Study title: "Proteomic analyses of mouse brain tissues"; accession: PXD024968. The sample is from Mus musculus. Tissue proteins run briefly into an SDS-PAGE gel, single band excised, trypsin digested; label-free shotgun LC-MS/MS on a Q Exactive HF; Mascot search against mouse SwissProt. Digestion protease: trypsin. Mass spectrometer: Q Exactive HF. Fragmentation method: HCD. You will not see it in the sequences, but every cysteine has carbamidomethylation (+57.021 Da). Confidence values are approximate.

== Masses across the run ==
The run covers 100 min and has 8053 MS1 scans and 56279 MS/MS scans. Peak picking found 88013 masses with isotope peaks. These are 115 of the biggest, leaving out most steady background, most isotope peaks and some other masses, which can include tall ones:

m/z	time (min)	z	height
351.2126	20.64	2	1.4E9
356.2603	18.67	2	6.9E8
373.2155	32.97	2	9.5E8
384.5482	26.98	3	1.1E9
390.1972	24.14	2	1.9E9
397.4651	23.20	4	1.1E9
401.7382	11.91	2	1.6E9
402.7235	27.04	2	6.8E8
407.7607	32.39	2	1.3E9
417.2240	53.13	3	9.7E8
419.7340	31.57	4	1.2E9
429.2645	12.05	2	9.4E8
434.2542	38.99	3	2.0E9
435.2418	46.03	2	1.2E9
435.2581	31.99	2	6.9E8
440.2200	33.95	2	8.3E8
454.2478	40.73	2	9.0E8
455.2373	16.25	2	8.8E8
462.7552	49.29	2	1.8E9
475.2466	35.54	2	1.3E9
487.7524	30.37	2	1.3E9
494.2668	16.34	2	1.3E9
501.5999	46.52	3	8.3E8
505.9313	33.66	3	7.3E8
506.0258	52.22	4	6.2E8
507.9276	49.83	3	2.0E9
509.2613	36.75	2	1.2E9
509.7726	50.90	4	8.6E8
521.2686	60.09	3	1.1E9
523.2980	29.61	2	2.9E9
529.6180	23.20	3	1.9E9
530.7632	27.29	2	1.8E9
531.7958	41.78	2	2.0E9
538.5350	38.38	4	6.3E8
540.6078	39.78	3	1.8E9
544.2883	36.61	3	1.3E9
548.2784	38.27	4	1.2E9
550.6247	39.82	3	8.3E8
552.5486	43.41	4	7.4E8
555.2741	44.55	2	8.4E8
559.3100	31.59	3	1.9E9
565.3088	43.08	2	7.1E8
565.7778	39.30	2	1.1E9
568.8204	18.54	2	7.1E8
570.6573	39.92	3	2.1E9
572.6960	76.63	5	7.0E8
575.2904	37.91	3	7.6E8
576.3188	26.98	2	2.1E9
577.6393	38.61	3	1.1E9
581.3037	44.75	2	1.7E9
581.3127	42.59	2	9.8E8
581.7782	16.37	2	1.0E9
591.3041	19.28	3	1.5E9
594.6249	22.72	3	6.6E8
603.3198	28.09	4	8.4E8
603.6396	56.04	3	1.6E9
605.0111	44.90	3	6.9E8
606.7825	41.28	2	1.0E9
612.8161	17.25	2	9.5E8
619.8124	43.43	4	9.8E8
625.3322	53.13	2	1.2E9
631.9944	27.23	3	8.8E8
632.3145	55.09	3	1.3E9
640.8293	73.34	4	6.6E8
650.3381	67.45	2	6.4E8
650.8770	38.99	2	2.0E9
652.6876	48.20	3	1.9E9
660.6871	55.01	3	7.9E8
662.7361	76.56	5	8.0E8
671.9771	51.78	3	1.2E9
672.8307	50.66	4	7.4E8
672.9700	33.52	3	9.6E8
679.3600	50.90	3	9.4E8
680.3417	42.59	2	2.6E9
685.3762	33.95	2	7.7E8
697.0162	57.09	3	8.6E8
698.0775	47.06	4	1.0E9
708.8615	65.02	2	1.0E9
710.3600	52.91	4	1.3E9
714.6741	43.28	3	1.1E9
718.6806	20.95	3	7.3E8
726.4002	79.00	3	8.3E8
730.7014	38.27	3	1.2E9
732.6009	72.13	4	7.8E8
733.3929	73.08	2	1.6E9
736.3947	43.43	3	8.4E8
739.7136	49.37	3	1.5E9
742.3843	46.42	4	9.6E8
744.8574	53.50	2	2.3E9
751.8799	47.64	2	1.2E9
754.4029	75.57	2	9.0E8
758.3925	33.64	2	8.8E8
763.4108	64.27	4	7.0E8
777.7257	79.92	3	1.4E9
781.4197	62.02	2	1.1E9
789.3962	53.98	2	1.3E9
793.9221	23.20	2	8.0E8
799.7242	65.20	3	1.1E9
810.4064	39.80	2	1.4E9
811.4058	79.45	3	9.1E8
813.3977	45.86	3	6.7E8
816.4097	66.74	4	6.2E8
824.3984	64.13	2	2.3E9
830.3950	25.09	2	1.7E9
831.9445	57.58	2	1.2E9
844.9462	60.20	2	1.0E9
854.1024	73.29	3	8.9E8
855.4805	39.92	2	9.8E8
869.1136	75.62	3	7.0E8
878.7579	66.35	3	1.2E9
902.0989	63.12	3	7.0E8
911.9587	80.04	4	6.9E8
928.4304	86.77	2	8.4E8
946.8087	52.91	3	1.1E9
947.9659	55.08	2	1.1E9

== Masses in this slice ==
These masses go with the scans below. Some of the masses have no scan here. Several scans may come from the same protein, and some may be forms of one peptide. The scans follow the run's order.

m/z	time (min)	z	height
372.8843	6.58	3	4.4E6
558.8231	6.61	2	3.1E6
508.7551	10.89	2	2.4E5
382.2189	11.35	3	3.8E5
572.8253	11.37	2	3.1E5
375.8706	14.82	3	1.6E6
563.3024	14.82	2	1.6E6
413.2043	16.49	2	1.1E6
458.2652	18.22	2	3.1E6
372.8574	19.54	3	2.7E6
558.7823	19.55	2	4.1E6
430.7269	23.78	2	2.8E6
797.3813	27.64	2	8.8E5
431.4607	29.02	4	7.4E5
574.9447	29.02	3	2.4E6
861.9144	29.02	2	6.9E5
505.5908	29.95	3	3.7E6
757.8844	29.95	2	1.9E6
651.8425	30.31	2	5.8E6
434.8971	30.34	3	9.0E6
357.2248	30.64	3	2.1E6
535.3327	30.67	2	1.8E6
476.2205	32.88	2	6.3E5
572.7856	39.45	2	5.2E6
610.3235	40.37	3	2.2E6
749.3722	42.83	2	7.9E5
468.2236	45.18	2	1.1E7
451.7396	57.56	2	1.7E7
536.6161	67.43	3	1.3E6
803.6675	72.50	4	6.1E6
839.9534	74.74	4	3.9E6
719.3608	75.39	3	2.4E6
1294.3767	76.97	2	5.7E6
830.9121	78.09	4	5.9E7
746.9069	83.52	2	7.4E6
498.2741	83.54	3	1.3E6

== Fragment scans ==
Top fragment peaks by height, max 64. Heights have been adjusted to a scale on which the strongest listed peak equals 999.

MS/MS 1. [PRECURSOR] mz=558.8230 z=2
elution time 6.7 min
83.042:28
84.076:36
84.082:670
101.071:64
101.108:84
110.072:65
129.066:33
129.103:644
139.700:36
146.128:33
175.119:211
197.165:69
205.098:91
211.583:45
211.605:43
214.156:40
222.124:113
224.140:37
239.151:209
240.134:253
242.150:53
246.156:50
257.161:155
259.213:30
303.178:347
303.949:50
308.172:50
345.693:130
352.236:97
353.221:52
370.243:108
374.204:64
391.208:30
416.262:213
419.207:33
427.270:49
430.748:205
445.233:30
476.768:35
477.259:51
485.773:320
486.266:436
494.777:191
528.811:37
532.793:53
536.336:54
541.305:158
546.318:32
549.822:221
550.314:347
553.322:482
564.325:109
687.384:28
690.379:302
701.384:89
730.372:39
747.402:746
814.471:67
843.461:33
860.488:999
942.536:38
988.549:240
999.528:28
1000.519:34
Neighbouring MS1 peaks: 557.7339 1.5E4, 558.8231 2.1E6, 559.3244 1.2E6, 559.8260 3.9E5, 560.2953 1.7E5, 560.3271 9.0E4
Fragment ions:
175.119: y1 +R
246.156: y2 +A
303.178: y3 +G
416.262: y4 +I
553.322: y5 +H
690.379: y6 +H
345.693: y6 2+
747.402: y7 +G
374.204: y7 2+
860.488: y8 +L
430.748: y8 2+
988.549: y9 +Q
494.777: y9 2+
257.161: b2 +KQ
370.243: b3 +L
427.270: b4 +G
564.325: b5 +H
701.384: b6 +H
814.471: b7 +I
942.536: b9 +GA
730.372: y7-NH3
843.461: y8-NH3
486.266: y9-NH3 2+
239.151: b2-H2O
240.134: b2-NH3
352.236: b3-H2O
353.221: b3-NH3
546.318: b5-H2O
101.108: a1
549.822: precursor-H2O 2+
550.314: precursor-NH3 2+
129.066: int GA
214.156: int QL-CO
242.150: int QL
308.172: int LGH
445.233: int LGHH
84.082: K-NH3 immonium
101.071: Q immonium
110.072: H immonium
Possible sequences:
  KQLGHHIGAR | near certain

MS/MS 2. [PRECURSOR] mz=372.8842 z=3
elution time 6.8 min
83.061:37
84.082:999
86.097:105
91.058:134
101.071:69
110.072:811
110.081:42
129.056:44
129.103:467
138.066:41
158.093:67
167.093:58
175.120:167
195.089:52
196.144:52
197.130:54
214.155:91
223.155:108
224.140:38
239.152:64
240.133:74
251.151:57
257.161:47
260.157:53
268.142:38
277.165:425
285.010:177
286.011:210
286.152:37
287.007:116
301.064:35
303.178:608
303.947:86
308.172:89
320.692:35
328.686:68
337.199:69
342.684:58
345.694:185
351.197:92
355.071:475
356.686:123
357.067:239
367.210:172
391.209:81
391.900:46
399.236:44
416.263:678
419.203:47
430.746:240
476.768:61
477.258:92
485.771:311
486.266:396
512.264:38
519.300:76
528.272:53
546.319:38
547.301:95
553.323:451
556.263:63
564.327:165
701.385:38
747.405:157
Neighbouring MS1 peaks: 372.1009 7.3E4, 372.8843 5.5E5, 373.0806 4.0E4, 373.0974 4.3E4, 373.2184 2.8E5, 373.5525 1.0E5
The same neutral mass as scan 1, at another charge and at about the same time. Recurring here: that scan's b6, y1, y3, y4, y5, y6 2+, y7 and y8 2+.
Fragment ions:
175.120: y1 +R
303.178: y3 +GA
416.263: y4 +I
553.323: y5 +H
277.165: y5 2+
345.694: y6 2+ +H
747.405: y7 +G
430.746: y8 2+ +L
257.161: b2 +KQ
564.327: b5 +LGH
701.385: b6 +H
351.197: b6 2+
158.093: y1-NH3
286.152: y3-NH3
399.236: y4-NH3
486.266: y9-NH3 2+
239.152: b2-H2O
240.133: b2-NH3
546.319: b5-H2O
547.301: b5-NH3
342.684: b6-NH3 2+
367.210: precursor-NH3 3+
167.093: int GH-CO
195.089: int GH
223.155: int HI-CO
251.151: int HI
308.172: int LGH
84.082: K-NH3 immonium
86.097: L/I immonium
101.071: Q immonium
110.072: H immonium
Possible sequences:
  KQLGHHIGAR | near certain

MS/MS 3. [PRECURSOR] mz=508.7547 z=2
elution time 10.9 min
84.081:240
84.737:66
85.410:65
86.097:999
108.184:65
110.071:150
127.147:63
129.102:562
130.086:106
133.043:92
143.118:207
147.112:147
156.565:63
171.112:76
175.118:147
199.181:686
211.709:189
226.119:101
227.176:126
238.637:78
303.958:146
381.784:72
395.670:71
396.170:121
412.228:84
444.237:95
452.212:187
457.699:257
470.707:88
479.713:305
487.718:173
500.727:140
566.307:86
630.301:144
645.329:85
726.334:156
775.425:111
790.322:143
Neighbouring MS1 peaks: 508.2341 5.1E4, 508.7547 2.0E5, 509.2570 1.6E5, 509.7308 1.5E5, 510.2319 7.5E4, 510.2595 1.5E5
Fragment ions:
147.112: y1 +K
412.228: y4 +HAG
630.301: y6 +AM[Oxidation]
790.322: y7 +C
395.670: y7 2+
452.212: y8 2+ +L
227.176: b2 +IL
129.102: y1-H2O
130.086: y1-NH3
566.307: y6-CH4SO
726.334: y7-CH4SO
199.181: a2
84.081: K-NH3 immonium
86.097: L/I immonium
110.071: H immonium
133.043: C(cam) immonium
Possible sequences:
  ILCAM[Oxidation]HAGK | near certain

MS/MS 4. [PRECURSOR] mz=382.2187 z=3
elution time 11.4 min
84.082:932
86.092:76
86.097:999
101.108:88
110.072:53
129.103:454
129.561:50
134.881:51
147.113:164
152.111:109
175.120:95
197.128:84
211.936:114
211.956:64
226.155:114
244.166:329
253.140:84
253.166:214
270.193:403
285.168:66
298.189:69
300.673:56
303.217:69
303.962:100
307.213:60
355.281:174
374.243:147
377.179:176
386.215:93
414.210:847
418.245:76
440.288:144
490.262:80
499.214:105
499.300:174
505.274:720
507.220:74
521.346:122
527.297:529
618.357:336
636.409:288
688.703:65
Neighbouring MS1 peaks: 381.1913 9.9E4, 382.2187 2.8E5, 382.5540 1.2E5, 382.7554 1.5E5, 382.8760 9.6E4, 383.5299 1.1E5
Fragment ions:
147.113: y1 +K
303.217: y2 +R
152.111: y2 2+
418.245: y3 +D
505.274: y4 +S
253.140: y4 2+
618.357: y5 +L
285.168: b3 +RAG
414.210: b4 +E
527.297: b5 +I
129.103: y1-H2O
386.215: a4
499.300: a5
84.082: K-NH3 immonium
86.097: L/I immonium
101.108: K immonium
Possible sequences:
  RAGEILSDRK | near certain

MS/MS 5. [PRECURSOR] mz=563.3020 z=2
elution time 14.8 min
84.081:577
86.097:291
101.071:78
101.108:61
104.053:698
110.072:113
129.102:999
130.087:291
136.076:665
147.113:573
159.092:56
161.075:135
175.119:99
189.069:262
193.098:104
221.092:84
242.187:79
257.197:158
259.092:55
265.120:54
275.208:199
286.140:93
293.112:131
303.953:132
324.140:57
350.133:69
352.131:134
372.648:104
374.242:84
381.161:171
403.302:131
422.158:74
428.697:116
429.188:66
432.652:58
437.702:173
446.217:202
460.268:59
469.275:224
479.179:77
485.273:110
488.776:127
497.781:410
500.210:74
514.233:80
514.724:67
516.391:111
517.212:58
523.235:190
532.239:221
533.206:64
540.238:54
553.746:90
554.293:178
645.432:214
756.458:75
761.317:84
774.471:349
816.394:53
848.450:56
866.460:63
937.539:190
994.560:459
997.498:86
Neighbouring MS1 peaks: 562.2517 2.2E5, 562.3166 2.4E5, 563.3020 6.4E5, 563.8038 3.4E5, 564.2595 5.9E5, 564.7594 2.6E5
Fragment ions:
147.113: y1 +K
275.208: y2 +K
403.302: y3 +K
516.391: y4 +L
645.432: y5 +E
774.471: y6 +E
937.539: y7 +Y
469.275: y7 2+
994.560: y8 +G
497.781: y8 2+
189.069: b2 +MG
352.131: b3 +Y
129.102: y1-H2O
130.087: y1-NH3
257.197: y2-H2O
756.458: y6-H2O
460.268: y7-H2O 2+
488.776: y8-H2O 2+
161.075: a2
324.140: a3
554.293: precursor-H2O 2+
193.098: int GY-CO
221.092: int GY
242.187: int LK
259.092: int EE
265.120: int YE-CO
293.112: int YE
350.133: int GYE
422.158: int YEE
479.179: int GYEE
84.081: K-NH3 immonium
86.097: L/I immonium
101.108: K immonium
104.053: M immonium
136.076: Y immonium
Possible sequences:
  MGYEELKKK | near certain

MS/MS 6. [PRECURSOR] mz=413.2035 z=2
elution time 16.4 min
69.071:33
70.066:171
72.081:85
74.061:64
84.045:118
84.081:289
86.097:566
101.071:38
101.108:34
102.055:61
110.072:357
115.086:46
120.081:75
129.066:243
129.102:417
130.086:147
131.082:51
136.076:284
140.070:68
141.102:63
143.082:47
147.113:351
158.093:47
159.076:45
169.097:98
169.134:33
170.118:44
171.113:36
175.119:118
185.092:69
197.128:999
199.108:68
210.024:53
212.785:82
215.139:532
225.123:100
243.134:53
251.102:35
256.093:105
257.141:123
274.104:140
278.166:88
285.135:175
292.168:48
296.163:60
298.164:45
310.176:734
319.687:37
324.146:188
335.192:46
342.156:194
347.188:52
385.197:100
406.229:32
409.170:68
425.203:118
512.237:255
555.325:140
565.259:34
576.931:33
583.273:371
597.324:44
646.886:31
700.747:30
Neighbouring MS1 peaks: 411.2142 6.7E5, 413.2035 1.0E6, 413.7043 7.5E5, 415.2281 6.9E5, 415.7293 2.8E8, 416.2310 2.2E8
Fragment ions:
147.113: y1 +K
310.176: y2 +Y
425.203: y3 +D
512.237: y4 +S
583.273: y5 +A
243.134: b2 +EI
129.102: y1-H2O
130.086: y1-NH3
292.168: y2-H2O
565.259: y5-H2O
225.123: b2-H2O
296.163: b3-H2O
102.055: a1
215.139: a2
256.093: int ASD-H2O
274.104: int ASD
84.045: E-H2O immonium
84.081: K-NH3 immonium
86.097: L/I immonium
101.108: K immonium
136.076: Y immonium
Possible sequences:
  EIASDYK | near certain

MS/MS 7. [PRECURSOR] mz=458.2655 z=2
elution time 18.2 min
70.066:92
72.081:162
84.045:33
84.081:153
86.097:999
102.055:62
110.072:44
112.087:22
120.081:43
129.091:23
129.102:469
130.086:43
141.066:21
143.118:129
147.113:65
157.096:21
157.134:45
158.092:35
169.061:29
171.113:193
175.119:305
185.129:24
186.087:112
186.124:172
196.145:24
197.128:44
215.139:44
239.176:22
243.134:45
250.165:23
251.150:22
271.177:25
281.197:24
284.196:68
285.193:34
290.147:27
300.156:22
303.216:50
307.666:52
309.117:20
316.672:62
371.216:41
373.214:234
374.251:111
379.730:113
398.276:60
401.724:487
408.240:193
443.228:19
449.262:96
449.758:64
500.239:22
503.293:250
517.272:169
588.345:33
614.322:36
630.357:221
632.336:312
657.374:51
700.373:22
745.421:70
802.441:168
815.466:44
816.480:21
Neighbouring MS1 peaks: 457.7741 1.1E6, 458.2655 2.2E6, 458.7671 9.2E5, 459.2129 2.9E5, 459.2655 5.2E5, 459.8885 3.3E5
Fragment ions:
175.119: y1 +R
303.216: y2 +K
374.251: y3 +A
503.293: y4 +E
632.336: y5 +E
316.672: y5 2+
745.421: y6 +L
373.214: y6 2+
802.441: y7 +G
401.724: y7 2+
171.113: b2 +LG
284.196: b3 +L
158.092: y1-NH3
614.322: y5-H2O
307.666: y5-H2O 2+
143.118: a2
449.262: precursor-H2O 2+
449.758: precursor-NH3 2+
215.139: int LE-CO
243.134: int LE
300.156: int GLE
84.045: E-H2O immonium
84.081: K-NH3 immonium
86.097: L/I immonium
102.055: E immonium
112.087: R-NH3 immonium
Possible sequences:
  LGLEEAKR | near certain

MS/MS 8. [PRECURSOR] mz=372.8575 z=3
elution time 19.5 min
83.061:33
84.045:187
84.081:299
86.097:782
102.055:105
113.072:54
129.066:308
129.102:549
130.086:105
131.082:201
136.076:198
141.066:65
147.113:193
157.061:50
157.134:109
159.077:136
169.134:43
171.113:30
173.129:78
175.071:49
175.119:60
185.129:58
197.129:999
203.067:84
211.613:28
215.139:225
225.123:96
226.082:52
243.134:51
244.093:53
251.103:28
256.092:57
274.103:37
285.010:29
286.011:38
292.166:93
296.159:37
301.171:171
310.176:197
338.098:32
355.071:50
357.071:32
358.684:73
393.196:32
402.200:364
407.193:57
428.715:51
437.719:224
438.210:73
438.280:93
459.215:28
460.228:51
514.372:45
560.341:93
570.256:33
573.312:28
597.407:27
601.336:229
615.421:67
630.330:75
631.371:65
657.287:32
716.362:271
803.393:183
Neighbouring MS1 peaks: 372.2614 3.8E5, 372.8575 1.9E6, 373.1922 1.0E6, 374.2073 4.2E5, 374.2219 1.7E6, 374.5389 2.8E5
Relative to scan 6, the neutral mass is about 291.16 Da heavier. Recurring here: scan 6's b2, y1 and y2. Shifted by that mass: that scan's y3 to 716.362 (y5 here), y4 to 803.393 (y6 here).
Fragment ions:
147.113: y1 +K
310.176: y2 +Y
601.336: y4 +YK
301.171: y4 2+
716.362: y5 +D
358.684: y5 2+
803.393: y6 +S
402.200: y6 2+
437.719: y7 2+ +A
243.134: b2 +EI
129.102: y1-H2O
130.086: y1-NH3
292.166: y2-H2O
393.196: y6-H2O 2+
428.715: y7-H2O 2+
225.123: b2-H2O
296.159: b3-H2O
102.055: a1
215.139: a2
131.082: int AS-CO
141.066: int AS-H2O
157.134: int IA-CO
159.077: int AS
175.071: int SD-CO
185.129: int IA
203.067: int SD
256.092: int ASD-H2O
274.103: int ASD
407.193: int DYK
570.256: int DYKY
84.045: E-H2O immonium
84.081: K-NH3 immonium
86.097: L/I immonium
136.076: Y immonium
Possible sequences:
  EIASDYKYK | near certain

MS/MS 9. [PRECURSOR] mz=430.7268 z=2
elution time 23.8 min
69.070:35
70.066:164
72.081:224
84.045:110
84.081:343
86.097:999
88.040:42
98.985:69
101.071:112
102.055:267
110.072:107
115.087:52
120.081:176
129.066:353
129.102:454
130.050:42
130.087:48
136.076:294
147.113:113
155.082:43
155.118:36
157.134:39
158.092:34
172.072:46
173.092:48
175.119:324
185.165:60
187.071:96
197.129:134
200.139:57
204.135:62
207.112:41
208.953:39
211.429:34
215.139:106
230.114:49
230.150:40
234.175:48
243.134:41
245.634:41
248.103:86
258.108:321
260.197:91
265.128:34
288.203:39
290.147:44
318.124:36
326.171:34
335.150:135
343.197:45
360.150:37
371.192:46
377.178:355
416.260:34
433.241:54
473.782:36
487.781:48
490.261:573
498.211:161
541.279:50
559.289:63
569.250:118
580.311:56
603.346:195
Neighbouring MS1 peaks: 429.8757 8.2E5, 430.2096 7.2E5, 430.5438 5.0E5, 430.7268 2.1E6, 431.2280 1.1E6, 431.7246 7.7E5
Fragment ions:
175.119: y1 +R
290.147: y2 +D
377.178: y3 +S
490.261: y4 +L
245.634: y4 2+
603.346: y5 +I
129.066: b2 +AG
258.108: b3 +E
371.192: b4 +I
158.092: y1-NH3
360.150: y3-NH3
101.071: a2
230.114: a3
343.197: a4
187.071: int GE
215.139: int EI-CO
243.134: int EI
84.045: E-H2O immonium
86.097: L/I immonium
88.040: D immonium
102.055: E immonium
Possible sequences:
  AGEILSDR | near certain

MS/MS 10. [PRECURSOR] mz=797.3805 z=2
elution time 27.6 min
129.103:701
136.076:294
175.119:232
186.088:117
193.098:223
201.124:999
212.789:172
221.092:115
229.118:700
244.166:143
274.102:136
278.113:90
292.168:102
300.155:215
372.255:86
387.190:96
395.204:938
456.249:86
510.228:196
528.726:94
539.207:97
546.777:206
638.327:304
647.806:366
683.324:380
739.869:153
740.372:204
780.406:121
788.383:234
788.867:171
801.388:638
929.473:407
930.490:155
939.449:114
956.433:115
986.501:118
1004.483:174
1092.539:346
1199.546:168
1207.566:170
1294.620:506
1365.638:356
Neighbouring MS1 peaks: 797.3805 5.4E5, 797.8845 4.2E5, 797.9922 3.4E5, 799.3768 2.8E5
Fragment ions:
175.119: y1 +R
395.204: y3 +GY
510.228: y4 +D
638.327: y5 +K
801.388: y6 +Y
929.473: y7 +K
1092.539: y8 +Y
546.777: y8 2+
1207.566: y9 +D
1294.620: y10 +S
647.806: y10 2+
1365.638: y11 +A
683.324: y11 2+
739.869: y12 2+ +I
229.118: b2 +DI
300.155: b3 +A
387.190: b4 +S
956.433: b8
1199.546: b10 +KD
456.249: y7-H2O 2+
201.124: a2
788.383: precursor-H2O 2+
788.867: precursor-NH3 2+
193.098: int GY-CO
221.092: int GY
274.102: int ASD
292.168: int YK
136.076: Y immonium
740.372: y12 2+ 13C
Possible sequences:
  DIASDYKYKDGYR | near certain

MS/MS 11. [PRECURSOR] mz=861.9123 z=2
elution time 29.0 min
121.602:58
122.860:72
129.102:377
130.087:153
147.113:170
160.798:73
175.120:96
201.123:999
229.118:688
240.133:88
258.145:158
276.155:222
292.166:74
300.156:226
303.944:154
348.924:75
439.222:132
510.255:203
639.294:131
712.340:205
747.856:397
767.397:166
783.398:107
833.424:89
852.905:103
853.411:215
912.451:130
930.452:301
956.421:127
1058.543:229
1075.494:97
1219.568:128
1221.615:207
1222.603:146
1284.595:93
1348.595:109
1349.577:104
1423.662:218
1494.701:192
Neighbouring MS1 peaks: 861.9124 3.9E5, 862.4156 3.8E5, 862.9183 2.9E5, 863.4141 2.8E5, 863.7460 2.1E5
Fragment ions:
147.113: y1 +K
276.155: y2 +E
439.222: y3 +Y
510.255: y4 +A
639.294: y5 +E
767.397: y6 +K
930.452: y7 +Y
1058.543: y8 +K
1221.615: y9 +Y
1423.662: y11 +SD
712.340: y11 2+
1494.701: y12 +A
747.856: y12 2+
229.118: b2 +DI
300.156: b3 +A
956.421: b8
1284.595: b11 +KEA
129.102: y1-H2O
130.087: y1-NH3
258.145: y2-H2O
912.451: y7-H2O
201.123: a2
852.905: precursor-H2O 2+
853.411: precursor-NH3 2+
292.166: int YK
Possible sequences:
  DIASDYKYKEAYEK | near certain

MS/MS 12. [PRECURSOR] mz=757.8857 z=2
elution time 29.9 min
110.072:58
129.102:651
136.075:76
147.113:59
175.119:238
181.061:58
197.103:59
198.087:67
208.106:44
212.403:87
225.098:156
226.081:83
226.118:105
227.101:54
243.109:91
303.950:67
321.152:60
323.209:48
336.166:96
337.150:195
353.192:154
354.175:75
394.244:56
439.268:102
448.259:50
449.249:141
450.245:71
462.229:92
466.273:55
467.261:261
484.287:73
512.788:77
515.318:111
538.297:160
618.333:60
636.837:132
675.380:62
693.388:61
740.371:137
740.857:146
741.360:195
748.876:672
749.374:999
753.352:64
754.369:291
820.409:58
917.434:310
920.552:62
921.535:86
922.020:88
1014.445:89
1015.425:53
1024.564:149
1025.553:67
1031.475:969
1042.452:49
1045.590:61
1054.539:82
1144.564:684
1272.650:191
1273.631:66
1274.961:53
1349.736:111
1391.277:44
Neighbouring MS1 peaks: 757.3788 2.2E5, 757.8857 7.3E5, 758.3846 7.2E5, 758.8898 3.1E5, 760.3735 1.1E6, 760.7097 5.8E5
Fragment ions:
175.119: y1 +R
538.297: y4 +SLY
754.369: y6 +SE
917.434: y7 +Y
1031.475: y8 +N
1144.564: y9 +I
1272.650: y10 +K
636.837: y10 2+
243.109: b2 +QN
484.287: b4 +KI
321.152: y2-NH3
1014.445: y8-NH3
225.098: b2-H2O
226.081: b2-NH3
353.192: b3-H2O
354.175: b3-NH3
466.273: b4-H2O
467.261: b4-NH3
748.876: precursor-H2O 2+
749.374: precursor-NH3 2+
136.075: Y immonium
Possible sequences:
  QNKINYSESLYR | near certain

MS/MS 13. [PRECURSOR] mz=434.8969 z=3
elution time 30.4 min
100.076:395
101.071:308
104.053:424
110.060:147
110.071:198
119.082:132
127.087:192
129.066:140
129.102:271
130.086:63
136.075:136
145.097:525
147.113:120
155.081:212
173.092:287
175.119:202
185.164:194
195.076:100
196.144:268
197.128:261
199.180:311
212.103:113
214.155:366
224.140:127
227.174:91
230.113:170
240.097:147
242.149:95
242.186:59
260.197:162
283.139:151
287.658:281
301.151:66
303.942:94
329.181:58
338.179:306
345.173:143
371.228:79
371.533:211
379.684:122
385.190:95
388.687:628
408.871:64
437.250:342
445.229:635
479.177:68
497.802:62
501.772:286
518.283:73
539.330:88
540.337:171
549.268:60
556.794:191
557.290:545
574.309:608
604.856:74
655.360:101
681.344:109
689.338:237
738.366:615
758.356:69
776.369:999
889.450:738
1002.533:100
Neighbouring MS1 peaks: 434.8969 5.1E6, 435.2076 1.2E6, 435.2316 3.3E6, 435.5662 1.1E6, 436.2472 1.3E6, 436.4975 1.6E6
Fragment ions:
175.119: y1 +R
338.179: y2 +Y
437.250: y3 +V
574.309: y4 +H
287.658: y4 2+
689.338: y5 +D
345.173: y5 2+
776.369: y6 +S
388.687: y6 2+
889.450: y7 +L
445.229: y7 2+
1002.533: y8 +I
501.772: y8 2+
173.092: b2 +AT
301.151: b3 +Q
758.356: y6-H2O
379.684: y6-H2O 2+
556.794: y9-H2O 2+
155.081: b2-H2O
283.139: b3-H2O
145.097: a2
199.180: int IL-CO
212.103: int TQ-H2O
214.155: int QI-CO
227.174: int IL
230.113: int TQ
242.149: int QI
101.071: Q immonium
110.071: H immonium
136.075: Y immonium
Possible sequences:
  ATQILSDHVYR | near certain

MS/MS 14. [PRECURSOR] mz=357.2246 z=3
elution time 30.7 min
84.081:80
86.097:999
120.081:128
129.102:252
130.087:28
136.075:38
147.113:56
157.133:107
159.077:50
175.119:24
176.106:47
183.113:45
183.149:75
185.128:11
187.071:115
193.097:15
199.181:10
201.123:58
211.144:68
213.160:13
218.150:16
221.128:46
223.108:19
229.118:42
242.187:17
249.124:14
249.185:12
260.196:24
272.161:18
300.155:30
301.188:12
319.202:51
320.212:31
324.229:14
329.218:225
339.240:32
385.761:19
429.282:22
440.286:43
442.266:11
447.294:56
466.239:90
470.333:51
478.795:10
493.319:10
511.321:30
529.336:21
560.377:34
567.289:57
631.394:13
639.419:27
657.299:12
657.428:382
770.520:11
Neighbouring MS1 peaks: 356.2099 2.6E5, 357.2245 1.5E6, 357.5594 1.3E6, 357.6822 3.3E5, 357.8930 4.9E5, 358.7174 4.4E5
Fragment ions:
147.113: y1 +K
218.150: y2 +A
319.202: y3 +T
447.294: y4 +K
560.377: y5 +I
657.428: y6 +P
329.218: y6 2+
770.520: y7 +I
385.761: y7 2+
478.795: y9 2+ +DA
229.118: b2 +LD
300.155: b3 +A
129.102: y1-H2O
130.087: y1-NH3
301.188: y3-H2O
429.282: y4-H2O
639.419: y6-H2O
320.212: y6-H2O 2+
201.123: a2
272.161: a3
157.133: int AI-CO
159.077: int DA-CO
183.149: int IP-CO
185.128: int AI
187.071: int DA
211.144: int IP
242.187: int IK
324.229: int IPI
339.240: int PIK
440.286: int PIKT
511.321: int PIKTA
84.081: K-NH3 immonium
86.097: L/I immonium
Possible sequences:
  LDAIPIKTAK | near certain

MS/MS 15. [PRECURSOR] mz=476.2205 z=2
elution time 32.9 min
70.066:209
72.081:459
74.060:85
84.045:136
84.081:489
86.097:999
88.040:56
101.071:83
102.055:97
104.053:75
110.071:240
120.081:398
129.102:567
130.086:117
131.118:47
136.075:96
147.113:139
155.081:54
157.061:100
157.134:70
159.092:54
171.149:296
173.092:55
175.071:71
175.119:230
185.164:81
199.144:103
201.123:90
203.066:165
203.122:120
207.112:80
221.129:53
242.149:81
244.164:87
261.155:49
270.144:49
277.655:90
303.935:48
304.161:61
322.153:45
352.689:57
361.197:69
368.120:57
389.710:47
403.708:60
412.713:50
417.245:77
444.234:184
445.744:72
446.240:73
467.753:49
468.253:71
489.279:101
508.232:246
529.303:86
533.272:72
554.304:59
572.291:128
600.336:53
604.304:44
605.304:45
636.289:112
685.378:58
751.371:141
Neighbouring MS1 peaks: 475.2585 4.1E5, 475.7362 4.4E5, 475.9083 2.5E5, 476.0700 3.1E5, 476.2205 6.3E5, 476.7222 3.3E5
Fragment ions:
175.119: y1 +R
322.153: y2 +M[Oxidation]
508.232: y3 +W
636.289: y4 +Q
203.066: b2 +SD
444.234: y3-CH4SO
572.291: y4-CH4SO
685.378: y5-CH4SO
175.071: a2
84.045: Q-NH3 immonium
86.097: L/I immonium
88.040: D immonium
101.071: Q immonium
104.053: M immonium
159.092: W immonium
Possible sequences:
  SDLQWM[Oxidation]R | near certain

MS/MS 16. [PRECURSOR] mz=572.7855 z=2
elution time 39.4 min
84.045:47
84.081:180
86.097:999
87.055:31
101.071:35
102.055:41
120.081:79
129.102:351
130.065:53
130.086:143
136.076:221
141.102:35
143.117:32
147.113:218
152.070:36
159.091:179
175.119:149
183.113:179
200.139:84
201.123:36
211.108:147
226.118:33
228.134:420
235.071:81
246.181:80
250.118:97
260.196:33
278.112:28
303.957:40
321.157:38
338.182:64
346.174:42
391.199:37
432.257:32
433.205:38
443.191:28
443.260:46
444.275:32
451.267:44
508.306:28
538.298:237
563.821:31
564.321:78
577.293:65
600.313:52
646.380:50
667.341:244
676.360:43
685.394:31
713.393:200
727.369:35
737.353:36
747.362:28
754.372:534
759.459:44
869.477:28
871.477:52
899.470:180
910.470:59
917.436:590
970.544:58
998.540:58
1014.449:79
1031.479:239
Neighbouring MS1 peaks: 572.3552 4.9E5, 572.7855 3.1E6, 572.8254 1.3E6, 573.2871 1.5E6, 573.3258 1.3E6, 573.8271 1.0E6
Compared with scan 12, the neutral mass is about 370.20 Da lighter. The peaks in common include scan 12's y1, y4, y6, y7 and y8.
Fragment ions:
175.119: y1 +R
338.182: y2 +Y
451.267: y3 +L
538.298: y4 +S
667.341: y5 +E
754.372: y6 +S
917.436: y7 +Y
1031.479: y8 +N
228.134: b2 +IN
391.199: b3 +Y
321.157: y2-NH3
737.353: y6-NH3
1014.449: y8-NH3
211.108: b2-NH3
200.139: a2
183.113: int SL-H2O
201.123: int SL
250.118: int NY-CO
278.112: int NY
84.045: E-H2O immonium
86.097: L/I immonium
87.055: N immonium
102.055: E immonium
136.076: Y immonium
Possible sequences:
  INYSESLYR | near certain

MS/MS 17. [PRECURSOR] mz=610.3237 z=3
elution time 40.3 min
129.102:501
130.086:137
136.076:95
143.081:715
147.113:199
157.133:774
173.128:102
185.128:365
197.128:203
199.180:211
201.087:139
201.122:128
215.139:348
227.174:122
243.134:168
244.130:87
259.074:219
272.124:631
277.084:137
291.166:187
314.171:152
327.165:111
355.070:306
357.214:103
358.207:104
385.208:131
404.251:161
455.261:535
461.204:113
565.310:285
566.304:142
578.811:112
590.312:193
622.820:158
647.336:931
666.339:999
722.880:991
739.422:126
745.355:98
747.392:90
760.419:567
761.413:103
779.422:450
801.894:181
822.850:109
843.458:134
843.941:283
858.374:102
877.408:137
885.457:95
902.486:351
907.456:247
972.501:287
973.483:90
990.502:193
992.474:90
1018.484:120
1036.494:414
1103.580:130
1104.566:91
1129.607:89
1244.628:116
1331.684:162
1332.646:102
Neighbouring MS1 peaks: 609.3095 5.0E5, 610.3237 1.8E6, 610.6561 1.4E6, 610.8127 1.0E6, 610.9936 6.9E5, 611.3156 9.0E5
Fragment ions:
147.113: y1 +K
358.207: y3 +PN
455.261: y4 +P
739.422: y6 +RQ
902.486: y7 +Y
1129.607: y9 +NI
565.310: y9 2+
1244.628: y10 +D
622.820: y10 2+
666.339: y11 2+ +S
722.880: y12 2+ +L
779.422: y13 2+ +I
843.941: y14 2+ +E
143.081: b2 +AA
272.124: b3 +E
385.208: b4 +I
129.102: y1-H2O
130.086: y1-NH3
885.457: y7-NH3
244.130: a3
357.214: a4
173.128: int LS-CO
199.180: int IL-CO
201.087: int AE
201.122: int LS
215.139: int EI-CO
227.174: int IL
243.134: int EI
314.171: int AEI
136.076: Y immonium
Possible sequences:
  AAEILSDNIYRQPPNK | near certain

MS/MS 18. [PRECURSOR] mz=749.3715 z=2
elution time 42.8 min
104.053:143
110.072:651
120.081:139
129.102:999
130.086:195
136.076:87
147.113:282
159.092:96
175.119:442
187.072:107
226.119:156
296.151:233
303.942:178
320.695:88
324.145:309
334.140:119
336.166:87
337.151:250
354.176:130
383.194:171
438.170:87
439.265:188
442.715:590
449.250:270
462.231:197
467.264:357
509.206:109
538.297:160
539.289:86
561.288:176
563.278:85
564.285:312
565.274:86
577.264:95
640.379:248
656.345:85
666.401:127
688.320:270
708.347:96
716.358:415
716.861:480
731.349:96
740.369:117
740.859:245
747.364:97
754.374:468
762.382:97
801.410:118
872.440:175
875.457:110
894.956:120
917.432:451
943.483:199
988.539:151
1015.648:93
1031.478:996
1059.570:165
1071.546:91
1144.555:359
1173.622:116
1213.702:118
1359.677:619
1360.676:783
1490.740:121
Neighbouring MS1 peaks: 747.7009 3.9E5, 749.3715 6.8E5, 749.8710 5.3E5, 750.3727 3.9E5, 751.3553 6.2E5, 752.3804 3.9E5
Compared with scan 12, this peptide measures about 17.03 Da lighter. The peaks in common include that scan's y1, y4, y6, y7, y8 and y9. Shifted by that mass: that scan's b4 to 467.264.
Fragment ions:
175.119: y1 +R
538.297: y4 +SLY
754.374: y6 +SE
917.432: y7 +Y
1031.478: y8 +N
1144.555: y9 +I
354.176: b3 +[Gln->pyro-Glu]-QNK
467.264: b4 +I
336.166: b3-H2O
337.151: b3-NH3
449.250: b4-H2O
439.265: a4
740.369: precursor-H2O 2+
740.859: precursor-NH3 2+
136.076: Y immonium
Possible sequences:
  [Gln->pyro-Glu]-QNKINYSESLYR | near certain

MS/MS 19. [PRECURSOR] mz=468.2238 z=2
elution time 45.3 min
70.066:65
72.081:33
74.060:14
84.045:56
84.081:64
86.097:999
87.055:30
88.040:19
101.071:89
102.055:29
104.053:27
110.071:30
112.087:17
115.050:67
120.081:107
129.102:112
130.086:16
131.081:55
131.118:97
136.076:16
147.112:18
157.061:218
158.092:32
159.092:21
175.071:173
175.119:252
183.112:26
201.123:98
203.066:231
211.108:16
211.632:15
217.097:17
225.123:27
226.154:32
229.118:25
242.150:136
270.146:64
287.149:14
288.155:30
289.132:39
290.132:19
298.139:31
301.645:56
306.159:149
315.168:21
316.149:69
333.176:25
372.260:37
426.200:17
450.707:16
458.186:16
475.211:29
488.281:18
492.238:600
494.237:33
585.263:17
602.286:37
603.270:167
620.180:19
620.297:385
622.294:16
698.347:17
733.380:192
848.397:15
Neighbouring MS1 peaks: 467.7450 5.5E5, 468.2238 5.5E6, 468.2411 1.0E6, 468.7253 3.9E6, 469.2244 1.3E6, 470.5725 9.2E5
Compared with scan 15, the neutral mass is about 15.99 Da lighter. Recurring here: scan 15's b2 and y1. Shifted by that mass: that scan's y2 to 306.159, y3 to 492.238, y4 to 620.297.
Fragment ions:
175.119: y1 +R
306.159: y2 +M
492.238: y3 +W
620.297: y4 +Q
733.380: y5 +L
203.066: b2 +SD
316.149: b3 +L
158.092: y1-NH3
289.132: y2-NH3
475.211: y3-NH3
602.286: y4-H2O
603.270: y4-NH3
298.139: b3-H2O
426.200: b4-H2O
175.071: a2
288.155: a3
201.123: int DL-CO
229.118: int DL
242.150: int LQ
84.045: Q-NH3 immonium
86.097: L/I immonium
88.040: D immonium
101.071: Q immonium
104.053: M immonium
112.087: R-NH3 immonium
159.092: W immonium
Possible sequences:
  SDLQWMR | near certain

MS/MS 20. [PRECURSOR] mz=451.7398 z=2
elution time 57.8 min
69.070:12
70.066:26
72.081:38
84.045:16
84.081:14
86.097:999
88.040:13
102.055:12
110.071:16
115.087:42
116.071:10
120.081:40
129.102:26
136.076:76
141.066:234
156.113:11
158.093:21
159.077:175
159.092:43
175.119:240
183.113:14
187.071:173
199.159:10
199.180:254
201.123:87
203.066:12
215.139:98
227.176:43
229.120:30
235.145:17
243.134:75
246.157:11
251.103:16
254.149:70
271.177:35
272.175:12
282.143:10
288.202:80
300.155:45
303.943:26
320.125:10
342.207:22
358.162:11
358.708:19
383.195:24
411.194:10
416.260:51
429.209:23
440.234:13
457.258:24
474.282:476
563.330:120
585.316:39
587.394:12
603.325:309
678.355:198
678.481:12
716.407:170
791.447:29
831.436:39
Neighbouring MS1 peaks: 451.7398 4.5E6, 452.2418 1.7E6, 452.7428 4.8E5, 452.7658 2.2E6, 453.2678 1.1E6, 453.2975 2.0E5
Fragment ions:
175.119: y1 +R
288.202: y2 +L
474.282: y3 +W
603.325: y4 +E
716.407: y5 +L
358.708: y5 2+
831.436: y6 +D
187.071: b2 +AD
300.155: b3 +L
158.093: y1-NH3
271.177: y2-NH3
457.258: y3-NH3
585.316: y4-H2O
282.143: b3-H2O
159.077: a2
201.123: int DL-CO
215.139: int LE-CO
229.120: int DL
243.134: int LE
358.162: int DLE
429.209: int LEW
84.045: E-H2O immonium
86.097: L/I immonium
88.040: D immonium
102.055: E immonium
159.092: W immonium
Possible sequences:
  ADLEWLR | near certain

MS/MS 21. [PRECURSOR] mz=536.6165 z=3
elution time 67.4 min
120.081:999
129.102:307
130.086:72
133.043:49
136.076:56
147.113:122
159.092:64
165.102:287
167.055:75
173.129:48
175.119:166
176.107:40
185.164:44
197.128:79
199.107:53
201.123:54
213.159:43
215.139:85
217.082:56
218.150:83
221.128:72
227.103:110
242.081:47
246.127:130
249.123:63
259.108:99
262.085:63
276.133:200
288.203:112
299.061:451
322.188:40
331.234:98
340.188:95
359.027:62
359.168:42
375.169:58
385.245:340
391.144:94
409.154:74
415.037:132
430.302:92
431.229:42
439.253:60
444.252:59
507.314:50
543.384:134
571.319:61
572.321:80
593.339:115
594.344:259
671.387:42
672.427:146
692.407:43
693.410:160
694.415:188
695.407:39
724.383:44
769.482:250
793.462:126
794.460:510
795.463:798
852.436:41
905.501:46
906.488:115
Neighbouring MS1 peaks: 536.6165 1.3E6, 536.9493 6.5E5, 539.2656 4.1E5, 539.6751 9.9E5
Fragment ions:
147.113: y1 +K
218.150: y2 +A
331.234: y3 +L
430.302: y4 +V
543.384: y5 +I
672.427: y6 +E
769.482: y7 +P
385.245: y7 2+
249.123: b2 +FT
409.154: b3 +C
129.102: y1-H2O
130.086: y1-NH3
201.123: y2-NH3
391.144: b3-H2O
221.128: a2
340.188: int PEI
375.169: int TCI
439.253: int PEIV
120.081: F immonium
133.043: C(cam) immonium
Possible sequences:
  FTCITDTPEIVLAK | near certain

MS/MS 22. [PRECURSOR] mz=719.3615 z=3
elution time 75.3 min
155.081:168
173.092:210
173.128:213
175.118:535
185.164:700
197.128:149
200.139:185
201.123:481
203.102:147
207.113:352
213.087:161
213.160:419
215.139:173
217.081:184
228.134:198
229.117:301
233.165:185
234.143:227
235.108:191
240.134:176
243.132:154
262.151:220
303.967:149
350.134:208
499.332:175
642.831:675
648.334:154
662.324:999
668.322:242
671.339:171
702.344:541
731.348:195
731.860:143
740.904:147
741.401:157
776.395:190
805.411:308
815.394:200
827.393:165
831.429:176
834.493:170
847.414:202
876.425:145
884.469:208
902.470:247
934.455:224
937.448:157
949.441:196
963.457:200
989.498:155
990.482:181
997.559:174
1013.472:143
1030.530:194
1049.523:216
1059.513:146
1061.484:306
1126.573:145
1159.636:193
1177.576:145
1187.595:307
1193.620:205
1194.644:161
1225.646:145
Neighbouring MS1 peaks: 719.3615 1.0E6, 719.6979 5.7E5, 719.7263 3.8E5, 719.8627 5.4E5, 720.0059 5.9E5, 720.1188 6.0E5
Fragment ions:
175.118: y1 +R
831.429: y6
902.470: y7 +A
1193.620: y9 +YK
235.108: b2 +AY
350.134: b3 +D
963.457: b9
884.469: y7-H2O
207.113: a2
Possible sequences:
  AYDLQSDAVYKADLEWLR | very likely

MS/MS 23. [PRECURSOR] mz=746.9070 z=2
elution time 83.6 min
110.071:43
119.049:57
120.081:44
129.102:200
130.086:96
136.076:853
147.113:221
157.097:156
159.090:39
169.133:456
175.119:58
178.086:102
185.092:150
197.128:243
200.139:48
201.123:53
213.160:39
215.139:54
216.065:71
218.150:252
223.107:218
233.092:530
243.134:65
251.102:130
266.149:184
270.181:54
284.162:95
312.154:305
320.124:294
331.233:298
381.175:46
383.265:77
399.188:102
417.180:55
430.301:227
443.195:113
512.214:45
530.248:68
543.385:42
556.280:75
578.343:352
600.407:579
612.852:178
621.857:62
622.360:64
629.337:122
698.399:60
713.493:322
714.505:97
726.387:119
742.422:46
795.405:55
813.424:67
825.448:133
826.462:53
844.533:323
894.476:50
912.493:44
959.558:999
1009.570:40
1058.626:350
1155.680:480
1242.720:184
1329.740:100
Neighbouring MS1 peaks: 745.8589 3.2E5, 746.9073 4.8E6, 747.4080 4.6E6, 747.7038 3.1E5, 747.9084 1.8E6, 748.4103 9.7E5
Fragment ions:
147.113: y1 +K
218.150: y2 +A
331.233: y3 +L
430.301: y4 +V
543.385: y5 +I
600.407: y6 +G
713.493: y7 +L
844.533: y8 +M
959.558: y9 +D
1058.626: y10 +V
1155.680: y11 +P
578.343: y11 2+
1242.720: y12 +S
621.857: y12 2+
1329.740: y13 +S
251.102: b2 +YS
129.102: y1-H2O
130.086: y1-NH3
200.139: y2-H2O
201.123: y2-NH3
612.852: y12-H2O 2+
233.092: b2-H2O
320.124: b3-H2O
417.180: b4-H2O
223.107: a2
157.097: int SP-CO
169.133: int PV-CO
185.092: int SP
197.128: int PV
213.160: int IV
266.149: int SPV-H2O
270.181: int GIV
284.162: int SPV
312.154: int PVD
383.265: int LGIV
399.188: int SPVD
443.195: int PVDM
556.280: int PVDML
136.076: Y immonium
622.360: y12 2+ 13C
Possible sequences:
  YSSPVDMLGIVLAK | near certain

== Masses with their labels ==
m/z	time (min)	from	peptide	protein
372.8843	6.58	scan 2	KQLGHHIGAR	Neb
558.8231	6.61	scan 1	KQLGHHIGAR	Neb
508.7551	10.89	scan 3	ILCAM[Oxidation]HAGK	Neb
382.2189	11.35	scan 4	RAGEILSDRK	Neb
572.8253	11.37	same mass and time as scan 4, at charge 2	RAGEILSDRK	Neb
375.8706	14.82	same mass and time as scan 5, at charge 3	MGYEELKKK	Neb
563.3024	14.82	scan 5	MGYEELKKK	Neb
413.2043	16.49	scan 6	EIASDYK	Neb
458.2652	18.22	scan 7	LGLEEAKR	Neb
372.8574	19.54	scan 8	EIASDYKYK	Neb
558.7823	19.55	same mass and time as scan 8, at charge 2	EIASDYKYK	Neb
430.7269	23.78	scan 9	AGEILSDR	Neb
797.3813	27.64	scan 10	DIASDYKYKDGYR	Neb
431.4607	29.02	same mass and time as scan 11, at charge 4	DIASDYKYKEAYEK	Neb
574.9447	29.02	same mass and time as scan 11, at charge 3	DIASDYKYKEAYEK	Neb
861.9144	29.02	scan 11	DIASDYKYKEAYEK	Neb
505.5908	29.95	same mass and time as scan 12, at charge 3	QNKINYSESLYR	Neb
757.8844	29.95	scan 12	QNKINYSESLYR	Neb
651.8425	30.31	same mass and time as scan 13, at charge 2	ATQILSDHVYR	Neb
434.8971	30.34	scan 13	ATQILSDHVYR	Neb
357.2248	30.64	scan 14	LDAIPIKTAK	Neb
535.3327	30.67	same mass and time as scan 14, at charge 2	LDAIPIKTAK	Neb
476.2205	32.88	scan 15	SDLQWM[Oxidation]R	Neb
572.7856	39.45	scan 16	INYSESLYR	Neb
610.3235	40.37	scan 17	AAEILSDNIYRQPPNK	Neb
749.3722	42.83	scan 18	[Gln->pyro-Glu]-QNKINYSESLYR	Neb
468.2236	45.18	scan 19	SDLQWMR	Neb
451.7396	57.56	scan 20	ADLEWLR	Neb
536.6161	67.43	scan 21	FTCITDTPEIVLAK	Neb
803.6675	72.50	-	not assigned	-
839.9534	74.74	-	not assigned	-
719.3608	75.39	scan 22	AYDLQSDAVYKADLEWLR	Neb
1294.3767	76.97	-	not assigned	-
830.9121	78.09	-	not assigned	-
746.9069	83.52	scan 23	YSSPVDMLGIVLAK	Neb
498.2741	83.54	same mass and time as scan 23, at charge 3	YSSPVDMLGIVLAK	Neb

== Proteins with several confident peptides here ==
- Scans 1, 2, 3, 4, 5, 6, 7, 8, 9, 10, 11, 12, 13, 14, 15, 16, 17, 18, 19, 20, 21, 22 and 23: 20 peptides of Nebulin (Neb, A0A571BF58). These scans cover residues 2512-2520, 2552-2561, 2676-2686, 2755-2762, 2769-2778, 2895-2901, 3025-3037, 3162-3177, 3472-3483, 3567-3580, 3754-3762, 3856-3873, 3890-3899, 3909-3922, 3997-4010 and 4027-4035 of its 7523 residues.